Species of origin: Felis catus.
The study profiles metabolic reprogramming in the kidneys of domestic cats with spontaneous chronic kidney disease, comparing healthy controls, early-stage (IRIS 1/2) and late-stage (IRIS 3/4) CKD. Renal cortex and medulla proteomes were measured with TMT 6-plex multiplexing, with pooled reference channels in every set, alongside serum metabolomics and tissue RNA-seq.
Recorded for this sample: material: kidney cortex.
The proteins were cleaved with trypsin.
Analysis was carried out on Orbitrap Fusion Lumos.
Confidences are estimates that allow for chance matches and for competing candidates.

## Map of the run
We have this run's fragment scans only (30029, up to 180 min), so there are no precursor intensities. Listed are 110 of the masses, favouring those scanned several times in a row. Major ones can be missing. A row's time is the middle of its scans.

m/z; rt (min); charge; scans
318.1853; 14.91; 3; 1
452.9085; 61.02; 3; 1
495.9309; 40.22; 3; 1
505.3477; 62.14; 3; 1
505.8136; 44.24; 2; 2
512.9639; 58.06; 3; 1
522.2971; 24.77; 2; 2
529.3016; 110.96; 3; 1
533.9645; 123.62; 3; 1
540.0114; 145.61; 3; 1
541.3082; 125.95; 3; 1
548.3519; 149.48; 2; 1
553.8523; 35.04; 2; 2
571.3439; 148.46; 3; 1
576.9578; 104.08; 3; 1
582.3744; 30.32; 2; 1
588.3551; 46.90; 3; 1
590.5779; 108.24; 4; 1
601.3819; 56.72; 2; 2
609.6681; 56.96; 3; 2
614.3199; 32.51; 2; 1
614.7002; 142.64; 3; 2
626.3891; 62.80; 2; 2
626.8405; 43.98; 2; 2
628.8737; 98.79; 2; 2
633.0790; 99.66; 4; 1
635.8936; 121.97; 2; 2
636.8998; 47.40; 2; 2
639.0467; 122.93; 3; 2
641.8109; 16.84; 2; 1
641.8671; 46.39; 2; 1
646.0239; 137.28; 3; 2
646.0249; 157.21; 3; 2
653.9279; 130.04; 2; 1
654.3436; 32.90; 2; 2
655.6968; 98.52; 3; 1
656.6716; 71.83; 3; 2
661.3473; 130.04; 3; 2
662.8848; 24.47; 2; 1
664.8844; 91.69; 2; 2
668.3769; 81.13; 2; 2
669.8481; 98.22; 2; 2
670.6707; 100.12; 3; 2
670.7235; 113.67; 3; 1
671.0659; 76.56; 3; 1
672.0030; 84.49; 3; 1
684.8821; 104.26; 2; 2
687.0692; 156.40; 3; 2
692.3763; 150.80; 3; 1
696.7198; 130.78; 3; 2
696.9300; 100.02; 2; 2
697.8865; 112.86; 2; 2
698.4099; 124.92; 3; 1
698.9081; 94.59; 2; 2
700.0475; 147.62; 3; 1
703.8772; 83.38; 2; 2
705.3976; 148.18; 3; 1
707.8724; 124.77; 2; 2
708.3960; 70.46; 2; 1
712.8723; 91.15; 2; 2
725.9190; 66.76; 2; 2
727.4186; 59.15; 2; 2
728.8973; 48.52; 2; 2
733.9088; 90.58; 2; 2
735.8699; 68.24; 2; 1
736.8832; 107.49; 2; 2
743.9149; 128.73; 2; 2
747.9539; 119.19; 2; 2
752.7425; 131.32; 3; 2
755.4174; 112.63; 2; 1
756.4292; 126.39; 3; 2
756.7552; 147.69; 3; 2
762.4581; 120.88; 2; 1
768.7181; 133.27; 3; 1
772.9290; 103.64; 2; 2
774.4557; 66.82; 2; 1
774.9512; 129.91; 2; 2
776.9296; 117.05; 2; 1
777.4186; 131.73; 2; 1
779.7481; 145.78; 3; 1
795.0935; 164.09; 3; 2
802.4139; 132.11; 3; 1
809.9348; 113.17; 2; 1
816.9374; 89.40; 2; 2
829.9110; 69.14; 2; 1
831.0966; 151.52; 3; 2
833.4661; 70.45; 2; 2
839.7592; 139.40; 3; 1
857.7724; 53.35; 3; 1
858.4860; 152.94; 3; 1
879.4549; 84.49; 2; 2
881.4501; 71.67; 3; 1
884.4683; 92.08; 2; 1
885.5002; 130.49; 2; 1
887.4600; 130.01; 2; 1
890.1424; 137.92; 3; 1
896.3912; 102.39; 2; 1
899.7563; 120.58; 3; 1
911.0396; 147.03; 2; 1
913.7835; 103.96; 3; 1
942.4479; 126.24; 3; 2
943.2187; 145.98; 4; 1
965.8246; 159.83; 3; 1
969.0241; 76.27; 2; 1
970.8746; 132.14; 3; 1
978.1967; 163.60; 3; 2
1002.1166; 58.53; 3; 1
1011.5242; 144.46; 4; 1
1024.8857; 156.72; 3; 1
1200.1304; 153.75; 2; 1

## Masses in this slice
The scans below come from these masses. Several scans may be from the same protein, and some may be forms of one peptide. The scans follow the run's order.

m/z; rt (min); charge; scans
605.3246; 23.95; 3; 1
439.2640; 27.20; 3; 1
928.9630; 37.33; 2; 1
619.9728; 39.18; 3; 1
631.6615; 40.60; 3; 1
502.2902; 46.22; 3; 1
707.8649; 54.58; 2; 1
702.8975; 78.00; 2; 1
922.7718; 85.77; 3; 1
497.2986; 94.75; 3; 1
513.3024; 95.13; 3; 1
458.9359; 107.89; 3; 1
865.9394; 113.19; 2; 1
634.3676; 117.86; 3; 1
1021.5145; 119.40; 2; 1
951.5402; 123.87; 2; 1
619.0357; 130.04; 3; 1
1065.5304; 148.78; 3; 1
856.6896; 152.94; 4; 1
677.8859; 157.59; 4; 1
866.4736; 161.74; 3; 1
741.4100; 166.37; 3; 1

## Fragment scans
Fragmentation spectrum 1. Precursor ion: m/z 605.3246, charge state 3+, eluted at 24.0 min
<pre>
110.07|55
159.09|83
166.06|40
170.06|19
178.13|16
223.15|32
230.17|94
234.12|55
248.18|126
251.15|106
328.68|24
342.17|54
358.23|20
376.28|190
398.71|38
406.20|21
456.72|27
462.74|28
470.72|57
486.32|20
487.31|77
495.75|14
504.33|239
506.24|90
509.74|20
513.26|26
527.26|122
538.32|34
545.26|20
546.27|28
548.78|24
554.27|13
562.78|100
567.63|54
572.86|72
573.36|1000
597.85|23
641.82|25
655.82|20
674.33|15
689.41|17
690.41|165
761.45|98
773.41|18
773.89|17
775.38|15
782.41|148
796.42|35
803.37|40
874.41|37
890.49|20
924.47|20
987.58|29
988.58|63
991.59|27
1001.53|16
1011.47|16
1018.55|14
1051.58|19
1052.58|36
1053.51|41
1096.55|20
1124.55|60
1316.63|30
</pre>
Hits:
1) [TMT6plex]-LHGSGDQEAWQK[TMT6plex]: 99%
Source protein: Cytosol aminopeptidase (LAP3, A0ABI7ZFA4)
Fragment matches:
ion	m/z
y1	376.28
y2	504.33
y3	690.41
y4	761.45
y5	890.49
y6	1018.55
b6	796.42
b6^2	398.71
b7	924.47
b7^2	462.74
b8	1053.51
b8^2	527.26
b9	1124.55
b9^2	562.78
b10^2	655.82
y2-H2O	486.32
y2-NH3	487.31
y6-NH3	1001.53
y10-H2O	1316.63
b9-NH3^2	554.27
a9	1096.55
imm. H	110.07
imm. W	159.09
cleaved tag	230.17

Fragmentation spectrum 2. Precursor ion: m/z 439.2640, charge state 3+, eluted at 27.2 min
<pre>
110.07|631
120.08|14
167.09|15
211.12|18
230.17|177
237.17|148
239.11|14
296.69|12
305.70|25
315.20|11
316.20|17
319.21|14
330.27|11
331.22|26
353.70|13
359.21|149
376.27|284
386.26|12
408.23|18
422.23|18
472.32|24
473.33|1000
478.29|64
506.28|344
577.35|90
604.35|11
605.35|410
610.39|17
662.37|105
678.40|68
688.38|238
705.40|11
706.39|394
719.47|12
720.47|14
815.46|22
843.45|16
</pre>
Hits:
1) [TMT6plex]-EFVTHPK[TMT6plex]: 99%
Source protein: Cytosol aminopeptidase (LAP3, A0ABI7ZFA4)
Fragment matches:
ion	m/z
y1	376.27
y2	473.33
y2^2	237.17
y3	610.39
y3^2	305.70
b1	359.21
b2	506.28
b3	605.35
b4	706.39
b5	843.45
b5^2	422.23
b4-H2O	688.38
a1	331.22
a2	478.29
a3	577.35
a4	678.40
a5	815.46
int. TH-CO	211.12
int. TH	239.11
imm. H	110.07
imm. F	120.08
cleaved tag	230.17

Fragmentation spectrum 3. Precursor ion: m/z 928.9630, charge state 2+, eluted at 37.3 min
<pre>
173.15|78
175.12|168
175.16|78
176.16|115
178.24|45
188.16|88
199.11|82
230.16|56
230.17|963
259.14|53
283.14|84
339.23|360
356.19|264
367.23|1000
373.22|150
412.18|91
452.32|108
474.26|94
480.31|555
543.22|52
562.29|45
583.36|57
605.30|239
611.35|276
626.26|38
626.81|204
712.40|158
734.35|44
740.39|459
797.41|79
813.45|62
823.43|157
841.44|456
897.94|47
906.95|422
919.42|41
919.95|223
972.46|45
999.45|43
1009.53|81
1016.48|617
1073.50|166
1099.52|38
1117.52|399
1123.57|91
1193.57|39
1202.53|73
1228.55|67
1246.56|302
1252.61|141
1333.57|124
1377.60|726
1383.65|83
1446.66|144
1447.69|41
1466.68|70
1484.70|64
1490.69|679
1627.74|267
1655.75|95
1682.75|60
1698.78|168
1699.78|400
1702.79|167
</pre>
Hits:
1) [TMT6plex]-HLMETPANEMTPTR: 99%
Source protein: Cytosol aminopeptidase (LAP3, A0ABI7ZFA4)
Fragment matches:
ion	m/z
y1	175.12
y3	373.22
y4	474.26
y5	605.30
y6	734.35
y8	919.42
y9	1016.48
y10	1117.52
y11	1246.56
y12	1377.60
y13	1490.69
b1	367.23
b2	480.31
b3	611.35
b4	740.39
b5	841.44
b7	1009.53
b8	1123.57
b8^2	562.29
b9	1252.61
b9^2	626.81
b10	1383.65
b11	1484.70
y2-NH3	259.14
y3-NH3	356.19
y9-NH3	999.45
y10-H2O	1099.52
y11-H2O	1228.55
b5-H2O	823.43
b11-H2O	1466.68
a1	339.23
a2	452.32
a3	583.36
a4	712.40
a5	813.45
parent-H2O^2	919.95
int. TP	199.11
int. PAN	283.14
int. PANE	412.18
int. PANEM	543.22
cleaved tag	230.17

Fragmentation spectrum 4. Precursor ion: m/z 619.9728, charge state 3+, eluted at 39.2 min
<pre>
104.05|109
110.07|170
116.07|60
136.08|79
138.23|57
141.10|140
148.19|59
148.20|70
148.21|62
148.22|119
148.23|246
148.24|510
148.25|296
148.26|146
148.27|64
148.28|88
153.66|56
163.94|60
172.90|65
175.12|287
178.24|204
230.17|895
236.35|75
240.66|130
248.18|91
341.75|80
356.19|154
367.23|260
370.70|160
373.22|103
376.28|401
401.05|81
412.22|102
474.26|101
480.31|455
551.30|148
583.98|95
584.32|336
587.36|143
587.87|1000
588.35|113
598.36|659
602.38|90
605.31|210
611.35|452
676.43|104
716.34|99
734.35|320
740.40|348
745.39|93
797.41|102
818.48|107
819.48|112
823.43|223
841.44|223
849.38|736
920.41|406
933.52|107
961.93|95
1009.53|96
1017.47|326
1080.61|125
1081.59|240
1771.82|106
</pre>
Against scan 3, this peptide measures about 0.99 Da heavier. Recurring here: that scan's b4, b5, b7, y1, y3, y4, y5 and y6. Shifted by that mass: that scan's y8 to 920.41, y9 to 1017.47.
Hits:
1) [TMT6plex]-HLMETPAN[Deamidated]EMTPTR: 99%
Source protein: Cytosol aminopeptidase (LAP3, A0ABI7ZFA4)
Fragment matches:
ion	m/z
y1	175.12
y3	373.22
y4	474.26
y5	605.31
y6	734.35
y7	849.38
y8	920.41
y9	1017.47
b1	367.23
b2	480.31
b2^2	240.66
b3	611.35
b4	740.40
b4^2	370.70
b5	841.44
b7	1009.53
y3-NH3	356.19
y6-H2O	716.34
b5-H2O	823.43
b5-H2O^2	412.22
imm. M	104.05
imm. H	110.07
cleaved tag	230.17

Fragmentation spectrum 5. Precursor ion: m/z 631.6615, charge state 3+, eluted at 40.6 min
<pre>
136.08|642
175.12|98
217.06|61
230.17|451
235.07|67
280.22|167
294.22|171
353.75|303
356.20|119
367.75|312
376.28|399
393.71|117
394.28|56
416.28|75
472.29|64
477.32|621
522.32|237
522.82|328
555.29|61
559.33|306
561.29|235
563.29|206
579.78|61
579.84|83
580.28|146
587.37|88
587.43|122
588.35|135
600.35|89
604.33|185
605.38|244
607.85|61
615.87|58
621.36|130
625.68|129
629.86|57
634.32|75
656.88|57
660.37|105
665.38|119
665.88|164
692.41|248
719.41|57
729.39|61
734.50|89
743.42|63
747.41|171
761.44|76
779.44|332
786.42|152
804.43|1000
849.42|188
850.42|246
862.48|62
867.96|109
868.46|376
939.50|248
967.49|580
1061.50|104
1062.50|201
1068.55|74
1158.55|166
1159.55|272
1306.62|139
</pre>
Hits:
1) [TMT6plex]-TLDTSGYM[Oxidation]SSQTK[TMT6plex]: 99%
Source protein: Carnitine palmitoyltransferase 1A (A0ABI8ASE5)
Fragment matches:
ion	m/z
y1	376.28
y2	477.32
y3	605.38
y4	692.41
y5	779.44
b3	559.33
b4	660.37
b5	747.41
b6	804.43
b7	967.49
y3-H2O	587.37
y3-NH3	588.35
y5-H2O	761.44
y6-CH4SO	862.48
b5-H2O	729.39
b6-H2O	786.42
a7	939.50
int. M[Oxidation]S-H2O	217.06
int. M[Oxidation]S	235.07
imm. Y	136.08
cleaved tag	230.17

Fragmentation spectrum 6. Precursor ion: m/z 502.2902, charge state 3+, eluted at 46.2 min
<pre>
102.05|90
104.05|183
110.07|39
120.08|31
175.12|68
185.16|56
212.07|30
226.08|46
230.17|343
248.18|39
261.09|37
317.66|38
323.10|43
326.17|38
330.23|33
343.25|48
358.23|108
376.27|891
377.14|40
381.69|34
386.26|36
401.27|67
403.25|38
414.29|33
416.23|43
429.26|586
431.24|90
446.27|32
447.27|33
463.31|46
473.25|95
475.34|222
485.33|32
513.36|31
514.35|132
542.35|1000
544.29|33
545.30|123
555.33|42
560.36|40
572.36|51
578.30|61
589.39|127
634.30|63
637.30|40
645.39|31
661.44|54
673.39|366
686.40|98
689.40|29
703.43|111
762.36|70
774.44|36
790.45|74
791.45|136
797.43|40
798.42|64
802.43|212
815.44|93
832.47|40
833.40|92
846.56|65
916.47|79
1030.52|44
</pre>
Hits:
1) [TMT6plex]-GAAIMENNVK[TMT6plex]: 99%
Source protein: FAD-dependent oxidoreductase domain-containing protein 1 (FOXRED1, A0ABI7YWZ9)
Fragment matches:
ion	m/z
y1	376.27
y2	475.34
y3	589.39
y4	703.43
y5	832.47
b2	358.23
b3	429.26
b4	542.35
b5	673.39
b6	802.43
b7	916.47
b8	1030.52
y3-NH3	572.36
y4-NH3	686.40
y5-NH3	815.44
y6-H2O^2	473.25
a2	330.23
a3	401.27
a4	514.35
a5	645.39
a6	774.44
int. ME	261.09
imm. E	102.05
imm. M	104.05
cleaved tag	230.17

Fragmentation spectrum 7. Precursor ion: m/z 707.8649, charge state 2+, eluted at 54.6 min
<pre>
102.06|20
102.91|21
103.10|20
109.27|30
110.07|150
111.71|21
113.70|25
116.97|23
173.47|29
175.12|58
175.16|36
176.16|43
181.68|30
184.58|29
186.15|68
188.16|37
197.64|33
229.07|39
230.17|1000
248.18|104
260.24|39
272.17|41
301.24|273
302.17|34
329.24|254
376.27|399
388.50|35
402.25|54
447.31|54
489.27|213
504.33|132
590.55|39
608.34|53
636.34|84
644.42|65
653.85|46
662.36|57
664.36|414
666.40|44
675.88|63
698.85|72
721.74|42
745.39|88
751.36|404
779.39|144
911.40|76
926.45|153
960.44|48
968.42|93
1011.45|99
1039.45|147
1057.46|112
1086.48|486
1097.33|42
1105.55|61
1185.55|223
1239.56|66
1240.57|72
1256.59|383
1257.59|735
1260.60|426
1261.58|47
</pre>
Hits:
1) [TMT6plex]-VC[Carbamidomethyl]FDC[Carbamidomethyl]GAK[TMT6plex]: 99%
Source protein: ADP-ribosylation factor GTPase-activating protein 3 (ARFGAP3, A0ABI7Y6S8)
Fragment matches:
ion	m/z
y1	376.27
y2	447.31
y3	504.33
y4	664.36
y5	779.39
y6	926.45
y7	1086.48
b1	329.24
b2	489.27
b3	636.34
b4	751.36
b5	911.40
b6	968.42
b7	1039.45
a1	301.24
a3	608.34
a7	1011.45
parent-H2O^2	698.85
cleaved tag	230.17

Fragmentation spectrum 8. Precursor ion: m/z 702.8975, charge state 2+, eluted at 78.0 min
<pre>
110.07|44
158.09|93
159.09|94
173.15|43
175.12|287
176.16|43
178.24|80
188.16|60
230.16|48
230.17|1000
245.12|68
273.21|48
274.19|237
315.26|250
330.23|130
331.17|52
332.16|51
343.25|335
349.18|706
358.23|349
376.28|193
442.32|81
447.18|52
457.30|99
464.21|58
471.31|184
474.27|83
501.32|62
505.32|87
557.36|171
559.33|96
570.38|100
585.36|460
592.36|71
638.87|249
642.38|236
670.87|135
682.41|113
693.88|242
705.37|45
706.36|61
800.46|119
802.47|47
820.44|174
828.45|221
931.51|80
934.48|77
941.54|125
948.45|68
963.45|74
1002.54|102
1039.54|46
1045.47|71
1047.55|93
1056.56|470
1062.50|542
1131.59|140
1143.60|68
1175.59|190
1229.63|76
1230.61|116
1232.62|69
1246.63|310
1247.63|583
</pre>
Hits: no confident match
Some peaks fit a peptide that may have been co-isolated: [TMT6plex]-INQGWLDSSR (2+, m/z 702.87): y1 175.12, y3 349.18, b2 457.30, y4 464.21, b3 585.36, b4 642.38, b5 828.45, b6 941.54, y8 948.45, b7 1056.56, y9 1062.50, b8 1143.60

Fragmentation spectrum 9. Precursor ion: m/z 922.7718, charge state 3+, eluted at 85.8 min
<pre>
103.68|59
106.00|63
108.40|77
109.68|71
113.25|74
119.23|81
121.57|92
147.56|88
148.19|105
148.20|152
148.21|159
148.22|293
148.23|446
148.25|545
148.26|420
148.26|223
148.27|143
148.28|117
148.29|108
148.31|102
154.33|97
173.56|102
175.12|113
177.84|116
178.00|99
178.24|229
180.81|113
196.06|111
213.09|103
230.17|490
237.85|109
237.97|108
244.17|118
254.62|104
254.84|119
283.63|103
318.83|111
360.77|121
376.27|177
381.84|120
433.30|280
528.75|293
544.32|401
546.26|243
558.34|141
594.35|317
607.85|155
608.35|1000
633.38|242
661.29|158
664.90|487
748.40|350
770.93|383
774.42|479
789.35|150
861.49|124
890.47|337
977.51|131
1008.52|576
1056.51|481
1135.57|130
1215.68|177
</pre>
Hits:
1) [TMT6plex]-LQSTDFSPSGSETGSPGLQN[Deamidated]GEGQR: 90%
Source protein: HP domain-containing protein (DMTN, A0ABI7Z725)
Fragment matches:
ion	m/z
y1	175.12
y5	546.26
y6	661.29
y7	789.35
y10	1056.51
y10^2	528.75
b3	558.34
b5	774.42
b7	1008.52
cleaved tag	230.17

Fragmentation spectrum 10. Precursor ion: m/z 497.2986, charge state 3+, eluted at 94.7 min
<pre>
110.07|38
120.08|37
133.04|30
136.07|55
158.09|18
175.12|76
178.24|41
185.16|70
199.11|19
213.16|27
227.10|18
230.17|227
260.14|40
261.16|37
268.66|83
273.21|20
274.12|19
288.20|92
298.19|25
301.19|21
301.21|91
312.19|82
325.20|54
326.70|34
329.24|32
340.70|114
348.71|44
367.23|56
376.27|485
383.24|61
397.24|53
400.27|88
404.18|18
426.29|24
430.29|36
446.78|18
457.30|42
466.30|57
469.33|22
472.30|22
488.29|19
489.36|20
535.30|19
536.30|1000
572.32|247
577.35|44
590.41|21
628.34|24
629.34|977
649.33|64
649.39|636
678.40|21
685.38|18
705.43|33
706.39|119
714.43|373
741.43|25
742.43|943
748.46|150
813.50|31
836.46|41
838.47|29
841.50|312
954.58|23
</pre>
Hits:
1) [TMT6plex]-AVGDGIVLC[Carbamidomethyl]K[TMT6plex]: 99%
Source protein: Plastin-3 (PLS3, A0ABI7VY50)
Fragment matches:
ion	m/z
y1	376.27
y2	536.30
y2^2	268.66
y3	649.39
y3^2	325.20
y4	748.46
b1	301.21
b2	400.27
b3	457.30
b4	572.32
b5	629.34
b6	742.43
b7	841.50
b8	954.58
y2-NH3^2	260.14
a1	273.21
a6	714.43
a7	813.50
int. IV-CO	185.16
int. IV	213.16
int. LC[Carbamidomethyl]	274.12
imm. C(cam)	133.04
cleaved tag	230.17

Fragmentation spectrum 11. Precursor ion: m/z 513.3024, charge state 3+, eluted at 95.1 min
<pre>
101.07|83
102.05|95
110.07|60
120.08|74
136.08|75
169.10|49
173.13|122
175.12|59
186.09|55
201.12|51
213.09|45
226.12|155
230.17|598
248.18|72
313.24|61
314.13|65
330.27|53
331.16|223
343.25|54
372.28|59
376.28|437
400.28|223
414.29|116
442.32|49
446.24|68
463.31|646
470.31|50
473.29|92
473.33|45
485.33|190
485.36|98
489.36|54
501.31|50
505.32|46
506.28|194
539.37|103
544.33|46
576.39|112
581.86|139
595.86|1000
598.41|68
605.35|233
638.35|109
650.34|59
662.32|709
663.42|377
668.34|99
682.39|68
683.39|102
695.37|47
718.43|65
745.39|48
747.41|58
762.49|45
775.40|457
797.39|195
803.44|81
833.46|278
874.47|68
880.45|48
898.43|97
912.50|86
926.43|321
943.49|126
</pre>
Hits:
1) [TMT6plex]-TDTDLVSLSK[TMT6plex] with an M+1 precursor: 90%
Source protein: Carbonyl reductase [NADPH] 2-like (A0ABI7Y459)
Fragment matches:
ion	m/z
y1	376.28
y2	463.31
y3	576.39
y4	663.42
y5	762.49
b2	446.24
b4	662.32
b5	775.40
b6	874.47
b7-H2O	943.49
a5	747.41
cleaved tag	230.17

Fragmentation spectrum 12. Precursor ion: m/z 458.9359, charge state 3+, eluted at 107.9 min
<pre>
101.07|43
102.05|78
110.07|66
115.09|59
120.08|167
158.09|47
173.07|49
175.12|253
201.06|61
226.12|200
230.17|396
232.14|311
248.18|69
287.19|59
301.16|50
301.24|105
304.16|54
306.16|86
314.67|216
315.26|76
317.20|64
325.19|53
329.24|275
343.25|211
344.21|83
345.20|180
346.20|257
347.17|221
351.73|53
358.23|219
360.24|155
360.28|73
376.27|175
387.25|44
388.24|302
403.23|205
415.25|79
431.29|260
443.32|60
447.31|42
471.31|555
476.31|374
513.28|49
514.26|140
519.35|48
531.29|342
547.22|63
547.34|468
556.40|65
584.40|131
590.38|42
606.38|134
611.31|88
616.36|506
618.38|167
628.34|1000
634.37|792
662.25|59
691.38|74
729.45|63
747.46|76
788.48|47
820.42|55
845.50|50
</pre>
Hits:
1) [TMT6plex]-VFASLPQVER: 99%
Source protein: WD repeat domain 1 (WDR1, A0ABI7ZXA9)
Fragment matches:
ion	m/z
y1	175.12
y2	304.16
y3	403.23
y4	531.29
y5	628.34
y5^2	314.67
b1	329.24
b2	476.31
b3	547.34
b4	634.37
b5	747.46
y1-NH3	158.09
y4-H2O	513.28
y4-NH3	514.26
y5-NH3	611.31
y5-NH3^2	306.16
b4-H2O	616.36
b5-H2O	729.45
a1	301.24
a3	519.35
a4	606.38
int. PQ	226.12
int. PQV	325.19
imm. Q	101.07
imm. E	102.05
imm. F	120.08
cleaved tag	230.17

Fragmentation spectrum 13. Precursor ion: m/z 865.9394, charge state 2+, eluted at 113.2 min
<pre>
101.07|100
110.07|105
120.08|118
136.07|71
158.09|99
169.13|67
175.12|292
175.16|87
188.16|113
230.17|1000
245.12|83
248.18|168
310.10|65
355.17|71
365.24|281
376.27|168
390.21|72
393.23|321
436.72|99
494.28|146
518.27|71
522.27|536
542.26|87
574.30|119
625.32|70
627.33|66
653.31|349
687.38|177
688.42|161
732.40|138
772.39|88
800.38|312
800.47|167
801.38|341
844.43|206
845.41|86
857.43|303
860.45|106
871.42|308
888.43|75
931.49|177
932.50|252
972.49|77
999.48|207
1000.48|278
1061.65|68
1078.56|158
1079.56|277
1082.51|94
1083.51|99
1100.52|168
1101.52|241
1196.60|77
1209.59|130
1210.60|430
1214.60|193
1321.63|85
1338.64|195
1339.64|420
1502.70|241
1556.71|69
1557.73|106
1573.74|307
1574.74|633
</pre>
Hits:
1) [TMT6plex]-YEMFAQTLQQSR: 99%
Source protein: Transitional endoplasmic reticulum ATPase (VCP, A0ABI7XMA1)
Fragment matches:
ion	m/z
y1	175.12
y3	390.21
y4	518.27
y6	732.40
y7	860.45
y8	931.49
y9	1078.56
y10	1209.59
y11	1338.64
b1	393.23
b2	522.27
b3	653.31
b4	800.38
b5	871.42
b6	999.48
b7	1100.52
y1-NH3	158.09
y2-NH3	245.12
b7-H2O	1082.51
a1	365.24
a2	494.28
a3	625.32
a4	772.39
imm. Q	101.07
imm. F	120.08
imm. Y	136.07
cleaved tag	230.17
b7-H2O isotope	1083.51

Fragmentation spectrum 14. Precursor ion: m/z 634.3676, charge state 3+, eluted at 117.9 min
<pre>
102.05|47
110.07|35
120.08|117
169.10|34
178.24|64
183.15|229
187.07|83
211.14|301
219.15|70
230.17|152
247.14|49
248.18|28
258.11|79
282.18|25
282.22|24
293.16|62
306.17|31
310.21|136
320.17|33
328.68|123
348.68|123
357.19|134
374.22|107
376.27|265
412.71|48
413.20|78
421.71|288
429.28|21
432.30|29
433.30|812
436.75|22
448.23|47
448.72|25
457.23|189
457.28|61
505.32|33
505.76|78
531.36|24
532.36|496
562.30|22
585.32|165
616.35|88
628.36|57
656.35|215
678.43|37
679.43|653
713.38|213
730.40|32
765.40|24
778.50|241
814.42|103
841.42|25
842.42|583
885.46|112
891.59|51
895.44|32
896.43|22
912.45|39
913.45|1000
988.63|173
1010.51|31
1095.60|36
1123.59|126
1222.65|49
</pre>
Hits:
1) [TMT6plex]-GSPNAGEAPLVFVGK[TMT6plex]: 99%
Source protein: Cytosol aminopeptidase (LAP3, A0ABI7ZFA4)
Fragment matches:
ion	m/z
y1	376.27
y2	433.30
y3	532.36
y4	679.43
y5	778.50
y6	891.59
y7	988.63
b2	374.22
b4	585.32
b5	656.35
b6	713.38
b7	842.42
b8	913.45
b9	1010.51
b10	1123.59
b11	1222.65
b8-H2O	895.44
b8-NH3	896.43
a7	814.42
a8	885.46
a10	1095.60
parent-H2O^3	628.36
int. AP	169.10
int. PL-CO	183.15
int. GE	187.07
int. PL	211.14
int. VF-CO	219.15
int. VF	247.14
int. AGE	258.11
int. APL	282.18
int. PLV	310.21
int. PLVF	457.28
imm. E	102.05
imm. F	120.08
cleaved tag	230.17

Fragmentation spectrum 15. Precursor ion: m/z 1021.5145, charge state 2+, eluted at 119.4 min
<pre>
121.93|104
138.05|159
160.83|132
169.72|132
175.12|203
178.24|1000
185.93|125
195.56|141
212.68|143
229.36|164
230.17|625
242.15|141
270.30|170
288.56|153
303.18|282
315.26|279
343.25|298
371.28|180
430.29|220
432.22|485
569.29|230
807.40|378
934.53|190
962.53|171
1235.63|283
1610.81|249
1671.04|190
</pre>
Hits:
1) [TMT6plex]-LSASSSISSADLFDEQR: 90%
Source protein: ADP-ribosylation factor GTPase-activating protein 3 (ARFGAP3, A0ABI7Y6S8)
Fragment matches:
ion	m/z
y1	175.12
y2	303.18
y3	432.22
y6	807.40
b1	343.25
b2	430.29
b8	962.53
b11	1235.63
b14	1610.81
a1	315.26
cleaved tag	230.17

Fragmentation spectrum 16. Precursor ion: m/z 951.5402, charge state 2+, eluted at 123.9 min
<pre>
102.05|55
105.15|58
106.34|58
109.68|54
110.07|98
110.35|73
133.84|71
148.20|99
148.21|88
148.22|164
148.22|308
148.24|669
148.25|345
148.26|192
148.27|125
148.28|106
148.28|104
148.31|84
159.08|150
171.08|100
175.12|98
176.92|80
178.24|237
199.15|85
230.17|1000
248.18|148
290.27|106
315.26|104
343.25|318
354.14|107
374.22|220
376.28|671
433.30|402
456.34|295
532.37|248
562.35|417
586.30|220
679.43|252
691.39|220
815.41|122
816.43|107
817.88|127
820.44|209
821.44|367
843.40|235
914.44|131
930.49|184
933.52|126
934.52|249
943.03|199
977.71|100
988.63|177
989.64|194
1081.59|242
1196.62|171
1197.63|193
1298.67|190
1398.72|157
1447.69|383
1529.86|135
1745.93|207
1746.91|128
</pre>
Compared with scan 14, the neutral mass is about 0.98 Da heavier. Shared peaks include scan 14's b2, y1, y2, y3, y4 and y7. Shifted by that mass: that scan's b4 to 586.30, b7 to 843.40, b8 to 914.44.
Hits:
1) [TMT6plex]-GSPN[Deamidated]AGEAPLVFVGK[TMT6plex]: 95%
Source protein: Cytosol aminopeptidase (LAP3, A0ABI7ZFA4)
Fragment matches:
ion	m/z
y1	376.28
y2	433.30
y3	532.37
y4	679.43
y7	988.63
b2	374.22
b4	586.30
b7	843.40
b8	914.44
a7	815.41
parent-NH3^2	943.03
imm. E	102.05
cleaved tag	230.17
y7 isotope	989.64

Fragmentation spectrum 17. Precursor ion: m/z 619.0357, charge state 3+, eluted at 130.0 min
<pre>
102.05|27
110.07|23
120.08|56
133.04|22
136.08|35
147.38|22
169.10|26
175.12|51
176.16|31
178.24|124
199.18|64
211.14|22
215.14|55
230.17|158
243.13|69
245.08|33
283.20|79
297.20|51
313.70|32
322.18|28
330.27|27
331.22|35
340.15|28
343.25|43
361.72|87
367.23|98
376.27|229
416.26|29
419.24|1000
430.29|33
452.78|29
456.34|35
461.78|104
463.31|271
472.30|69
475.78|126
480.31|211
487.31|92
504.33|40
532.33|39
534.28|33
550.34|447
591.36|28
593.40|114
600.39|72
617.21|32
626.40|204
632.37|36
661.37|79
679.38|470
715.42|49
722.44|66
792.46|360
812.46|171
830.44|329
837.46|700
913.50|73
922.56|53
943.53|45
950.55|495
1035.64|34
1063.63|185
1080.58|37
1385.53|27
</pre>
Hits:
1) [TMT6plex]-HLIEDLIIESSK[TMT6plex]: 99%
Source protein: HP domain-containing protein (DMTN, A0ABI7Z725)
Fragment matches:
ion	m/z
y1	376.27
y2	463.31
y3	550.34
y4	679.38
y5	792.46
b1	367.23
b2	480.31
b3	593.40
b3^2	297.20
b4	722.44
b4^2	361.72
b5	837.46
b5^2	419.24
b6	950.55
b6^2	475.78
b7	1063.63
y3-H2O	532.33
y4-H2O	661.37
a6	922.56
a7	1035.64
int. IE-CO	215.14
int. IE	243.13
int. ED	245.08
imm. E	102.05
imm. H	110.07
cleaved tag	230.17
Further peaks fit a co-eluting peptide: [TMT6plex]-TVGIDDLTGEPLIQR (3+, m/z 619.35): y1 175.12, y3 416.26, b2 430.29, b3 487.31, b4 600.39, y5 626.40, b5 715.42, y7 812.46, b6 830.44, y8 913.50, b7 943.53

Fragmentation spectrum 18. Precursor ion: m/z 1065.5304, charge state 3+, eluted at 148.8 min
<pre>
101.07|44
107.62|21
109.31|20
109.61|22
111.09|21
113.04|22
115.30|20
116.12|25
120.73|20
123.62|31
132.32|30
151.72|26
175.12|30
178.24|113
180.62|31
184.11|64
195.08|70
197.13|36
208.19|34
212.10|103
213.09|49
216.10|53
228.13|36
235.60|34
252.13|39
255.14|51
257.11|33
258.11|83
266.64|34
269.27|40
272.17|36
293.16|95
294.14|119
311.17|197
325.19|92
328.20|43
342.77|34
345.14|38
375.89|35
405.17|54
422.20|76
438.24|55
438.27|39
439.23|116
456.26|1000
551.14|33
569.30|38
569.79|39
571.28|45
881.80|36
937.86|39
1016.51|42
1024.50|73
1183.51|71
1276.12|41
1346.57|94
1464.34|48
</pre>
Hits:
1) NPVQISQEQLLALETALYC[Carbamidomethyl]THVDDPSPR: 90%
Source protein: Carbonic anhydrase (CA12, A0ABI7ZJ38)
Fragment matches:
ion	m/z
y1	175.12
y2	272.17
y4	456.26
y5	571.28
y10	1183.51
y11	1346.57
b2	212.10
b3	311.17
b4	439.23
b9	1024.50
y2-NH3	255.14
y4-H2O	438.24
b2-NH3	195.08
b3-H2O	293.16
b3-NH3	294.14
b4-NH3	422.20
a2	184.11
int. PV	197.13
int. DP	213.09
int. SQ	216.10
int. VQ	228.13
int. QE	258.11
int. PVQ	325.19
int. SQE	345.14
imm. Q	101.07

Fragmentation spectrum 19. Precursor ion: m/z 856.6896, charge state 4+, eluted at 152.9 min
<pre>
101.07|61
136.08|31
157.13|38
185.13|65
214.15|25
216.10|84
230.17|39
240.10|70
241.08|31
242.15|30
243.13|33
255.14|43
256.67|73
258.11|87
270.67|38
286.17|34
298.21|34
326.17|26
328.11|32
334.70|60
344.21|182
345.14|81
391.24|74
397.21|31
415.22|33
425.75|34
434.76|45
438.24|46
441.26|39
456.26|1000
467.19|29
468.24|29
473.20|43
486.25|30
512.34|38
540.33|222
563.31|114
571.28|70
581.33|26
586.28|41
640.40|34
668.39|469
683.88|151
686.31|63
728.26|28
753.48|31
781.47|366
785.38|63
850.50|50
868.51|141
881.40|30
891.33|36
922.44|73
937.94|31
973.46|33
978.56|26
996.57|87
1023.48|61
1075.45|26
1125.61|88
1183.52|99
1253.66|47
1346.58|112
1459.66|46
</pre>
Compared with scan 18, this peptide measures about 229.16 Da heavier. Shared peaks include scan 18's y4, y5, y10 and y11. Shifted by that mass: scan 18's b2 to 441.26, b3 to 540.33, b4 to 668.39, b9 to 1253.66.
Hits:
1) [TMT6plex]-NPVQISQEQLLALETALYC[Carbamidomethyl]THVDDPSPR: 99%
Source protein: Carbonic anhydrase (CA12, A0ABI7ZJ38)
Fragment matches:
ion	m/z
y4	456.26
y5	571.28
y6	686.31
y7	785.38
y8	922.44
y9	1023.48
y10	1183.52
y11	1346.58
y12	1459.66
b1	344.21
b2	441.26
b3	540.33
b4	668.39
b5	781.47
b6	868.51
b7	996.57
b8	1125.61
b9	1253.66
y2-NH3	255.14
y4-H2O	438.24
b6-H2O	850.50
b7-H2O	978.56
a3	512.34
a4	640.40
a5	753.48
int. LA-CO	157.13
int. LA	185.13
int. QI-CO	214.15
int. SQ	216.10
int. QE-H2O	240.10
int. QI	242.15
int. LE	243.13
int. QE	258.11
int. TAL	286.17
int. LLA	298.21
int. DDP	328.11
int. SQE	345.14
int. ALET	415.22
int. HVDD	467.19
int. SQEQ	473.20
imm. Q	101.07
imm. Y	136.08
cleaved tag	230.17

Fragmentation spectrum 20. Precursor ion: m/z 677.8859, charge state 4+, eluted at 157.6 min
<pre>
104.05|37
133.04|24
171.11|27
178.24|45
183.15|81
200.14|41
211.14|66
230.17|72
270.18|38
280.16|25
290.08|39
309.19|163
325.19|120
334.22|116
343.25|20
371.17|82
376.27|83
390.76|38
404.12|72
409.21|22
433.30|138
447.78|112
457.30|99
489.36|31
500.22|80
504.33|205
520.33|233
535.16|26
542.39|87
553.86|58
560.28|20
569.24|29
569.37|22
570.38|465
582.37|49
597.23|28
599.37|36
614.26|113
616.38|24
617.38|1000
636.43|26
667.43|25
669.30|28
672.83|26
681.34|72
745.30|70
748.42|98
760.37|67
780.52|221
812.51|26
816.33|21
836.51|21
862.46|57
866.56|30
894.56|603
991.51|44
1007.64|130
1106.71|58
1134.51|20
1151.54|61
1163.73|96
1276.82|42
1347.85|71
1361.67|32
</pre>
Hits:
1) [TMT6plex]-LNLPINIVGLAPLC[Carbamidomethyl]ENMPSGK[TMT6plex]: 99%
Source protein: Cytosol aminopeptidase (LAP3, A0ABI7ZFA4)
Fragment matches:
ion	m/z
y1	376.27
y2	433.30
y3	520.33
y4	617.38
y4^2	309.19
y5	748.42
y6	862.46
y7	991.51
y8	1151.54
y10	1361.67
y10^2	681.34
b1	343.25
b2	457.30
b3	570.38
b4	667.43
b5	780.52
b6	894.56
b7	1007.64
b8	1106.71
b9	1163.73
b10	1276.82
b11	1347.85
y4-H2O	599.37
y8-NH3	1134.51
y10-NH3^2	672.83
a3	542.39
a6	866.56
int. GL	171.11
int. LP-CO	183.15
int. LP	211.14
int. IVG	270.18
int. C[Carbamidomethyl]E	290.08
int. NLP	325.19
int. PLC[Carbamidomethyl]	371.17
int. C[Carbamidomethyl]EN	404.12
int. PLC[Carbamidomethyl]E	500.22
int. C[Carbamidomethyl]ENM	535.16
int. PLC[Carbamidomethyl]EN	614.26
int. PLC[Carbamidomethyl]ENM	745.30
imm. M	104.05
imm. C(cam)	133.04
cleaved tag	230.17

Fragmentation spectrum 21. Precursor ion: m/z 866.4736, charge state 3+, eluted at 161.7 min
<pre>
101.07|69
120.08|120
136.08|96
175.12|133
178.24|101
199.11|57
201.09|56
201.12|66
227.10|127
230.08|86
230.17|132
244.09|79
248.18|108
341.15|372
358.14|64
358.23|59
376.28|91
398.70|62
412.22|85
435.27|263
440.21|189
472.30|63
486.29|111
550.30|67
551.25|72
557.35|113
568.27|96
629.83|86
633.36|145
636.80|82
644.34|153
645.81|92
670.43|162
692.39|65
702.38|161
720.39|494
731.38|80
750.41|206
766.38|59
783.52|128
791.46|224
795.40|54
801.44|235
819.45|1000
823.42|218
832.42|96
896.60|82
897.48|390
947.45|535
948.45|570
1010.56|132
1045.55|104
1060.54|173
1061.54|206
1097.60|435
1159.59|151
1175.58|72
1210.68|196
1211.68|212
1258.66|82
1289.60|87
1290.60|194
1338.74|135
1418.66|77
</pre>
Hits:
1) [TMT6plex]-QQFSVPENVQLSLFSIDFLR with an M+1 precursor: 99%
Source protein: FAD-dependent oxidoreductase domain-containing protein 1 (FOXRED1, A0ABI7YWZ9)
Fragment matches:
ion	m/z
y1	175.12
y3	435.27
y4	550.30
y6	750.41
y7	897.48
y8	1010.56
y9	1097.60
y10	1210.68
y11	1338.74
b1	358.23
b2	486.29
b3	633.36
b4	720.39
b5	819.45
b7	1045.55
b8	1159.59
b9	1258.66
b4-H2O	702.38
b5-H2O	801.44
a4	692.39
a5	791.46
int. PE-CO	199.11
int. LS	201.12
int. PE	227.10
int. EN	244.09
int. PEN	341.15
int. VPEN	440.21
int. PENVQ	568.27
imm. Q	101.07
imm. F	120.08
cleaved tag	230.17
y10 isotope	1211.68

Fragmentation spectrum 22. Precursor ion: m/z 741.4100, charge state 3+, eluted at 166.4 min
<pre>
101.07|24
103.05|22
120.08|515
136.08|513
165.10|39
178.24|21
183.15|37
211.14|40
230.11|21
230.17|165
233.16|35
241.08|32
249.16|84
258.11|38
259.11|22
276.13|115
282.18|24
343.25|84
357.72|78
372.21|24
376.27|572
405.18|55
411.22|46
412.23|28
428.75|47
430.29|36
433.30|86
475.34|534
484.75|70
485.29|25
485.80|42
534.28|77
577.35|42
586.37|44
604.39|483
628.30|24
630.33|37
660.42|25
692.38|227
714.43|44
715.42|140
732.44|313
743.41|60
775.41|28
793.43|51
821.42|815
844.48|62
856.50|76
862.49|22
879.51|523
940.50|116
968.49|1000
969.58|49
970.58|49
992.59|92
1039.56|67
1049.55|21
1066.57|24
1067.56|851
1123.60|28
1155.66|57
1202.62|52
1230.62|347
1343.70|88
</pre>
Hits:
1) [TMT6plex]-ISFDEFVYIFQEVK[TMT6plex]: 99%
Source protein: Plastin-3 (PLS3, A0ABI7VY50)
Fragment matches:
ion	m/z
y1	376.27
y2	475.34
y3	604.39
y4	732.44
y5	879.51
y6	992.59
y7	1155.66
b1	343.25
b2	430.29
b3	577.35
b4	692.38
b5	821.42
b6	968.49
b7	1067.56
b8	1230.62
b9	1343.70
y3-H2O	586.37
y4-H2O	714.43
y4-NH3	715.42
y4-H2O^2	357.72
y5-NH3	862.49
b7-H2O	1049.55
a5	793.43
a6	940.50
a7	1039.56
a8	1202.62
int. QE-CO	230.11
int. QE	258.11
int. FQ	276.13
int. FQE	405.18
imm. Q	101.07
imm. F	120.08
imm. Y	136.08
cleaved tag	230.17

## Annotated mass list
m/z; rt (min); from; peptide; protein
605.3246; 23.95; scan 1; [TMT6plex]-LHGSGDQEAWQK[TMT6plex]; LAP3
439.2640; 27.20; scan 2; [TMT6plex]-EFVTHPK[TMT6plex]; LAP3
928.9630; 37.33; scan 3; [TMT6plex]-HLMETPANEMTPTR; LAP3
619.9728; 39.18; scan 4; [TMT6plex]-HLMETPAN[Deamidated]EMTPTR; LAP3
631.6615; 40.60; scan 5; [TMT6plex]-TLDTSGYM[Oxidation]SSQTK[TMT6plex]; Carnitine palmitoyltransferase 1A (A0ABI8ASE5)
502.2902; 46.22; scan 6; [TMT6plex]-GAAIMENNVK[TMT6plex]; FOXRED1
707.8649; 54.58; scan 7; [TMT6plex]-VC[Carbamidomethyl]FDC[Carbamidomethyl]GAK[TMT6plex]; ARFGAP3
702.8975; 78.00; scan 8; unknown; -
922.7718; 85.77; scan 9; [TMT6plex]-LQSTDFSPSGSETGSPGLQN[Deamidated]GEGQR; DMTN
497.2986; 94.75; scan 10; [TMT6plex]-AVGDGIVLC[Carbamidomethyl]K[TMT6plex]; PLS3
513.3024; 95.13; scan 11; [TMT6plex]-TDTDLVSLSK[TMT6plex] with an M+1 precursor; Carbonyl reductase [NADPH] 2-like (A0ABI7Y459)
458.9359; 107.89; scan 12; [TMT6plex]-VFASLPQVER; WDR1
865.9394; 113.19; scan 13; [TMT6plex]-YEMFAQTLQQSR; VCP
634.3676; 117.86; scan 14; [TMT6plex]-GSPNAGEAPLVFVGK[TMT6plex]; LAP3
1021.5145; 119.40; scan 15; [TMT6plex]-LSASSSISSADLFDEQR; ARFGAP3
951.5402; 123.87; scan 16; [TMT6plex]-GSPN[Deamidated]AGEAPLVFVGK[TMT6plex]; LAP3
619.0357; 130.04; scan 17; [TMT6plex]-HLIEDLIIESSK[TMT6plex]; DMTN
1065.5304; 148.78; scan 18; NPVQISQEQLLALETALYC[Carbamidomethyl]THVDDPSPR; CA12
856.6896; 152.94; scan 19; [TMT6plex]-NPVQISQEQLLALETALYC[Carbamidomethyl]THVDDPSPR; CA12
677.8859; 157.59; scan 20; [TMT6plex]-LNLPINIVGLAPLC[Carbamidomethyl]ENMPSGK[TMT6plex]; LAP3
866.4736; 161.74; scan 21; [TMT6plex]-QQFSVPENVQLSLFSIDFLR with an M+1 precursor; FOXRED1
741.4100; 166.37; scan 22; [TMT6plex]-ISFDEFVYIFQEVK[TMT6plex]; PLS3

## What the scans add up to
- Scans 1, 2, 3, 4, 14, 16 and 20: 5 peptides of Cytosol aminopeptidase (LAP3, A0ABI7ZFA4). These scans cover residues 177-188, 201-214, 268-282, 322-342 and 470-476 of its 519 residues.
- Scans 6 and 21: 2 peptides of FAD-dependent oxidoreductase domain-containing protein 1 (FOXRED1, A0ABI7YWZ9). These scans cover residues 158-177 and 208-217 of its 527 residues.
- Scans 7 and 15: 2 peptides of ADP-ribosylation factor GTPase-activating protein 3 (ARFGAP3, A0ABI7Y6S8). These scans cover residues 24-31 and 451-467 of its 525 residues.
- Scans 9 and 17: 2 peptides of HP domain-containing protein (DMTN, A0ABI7Z725). These scans cover residues 161-172 and 301-325 of its 405 residues.
- Scans 10 and 22: 2 peptides of Plastin-3 (PLS3, A0ABI7VY50). These scans cover residues 72-85 and 159-168 of its 639 residues.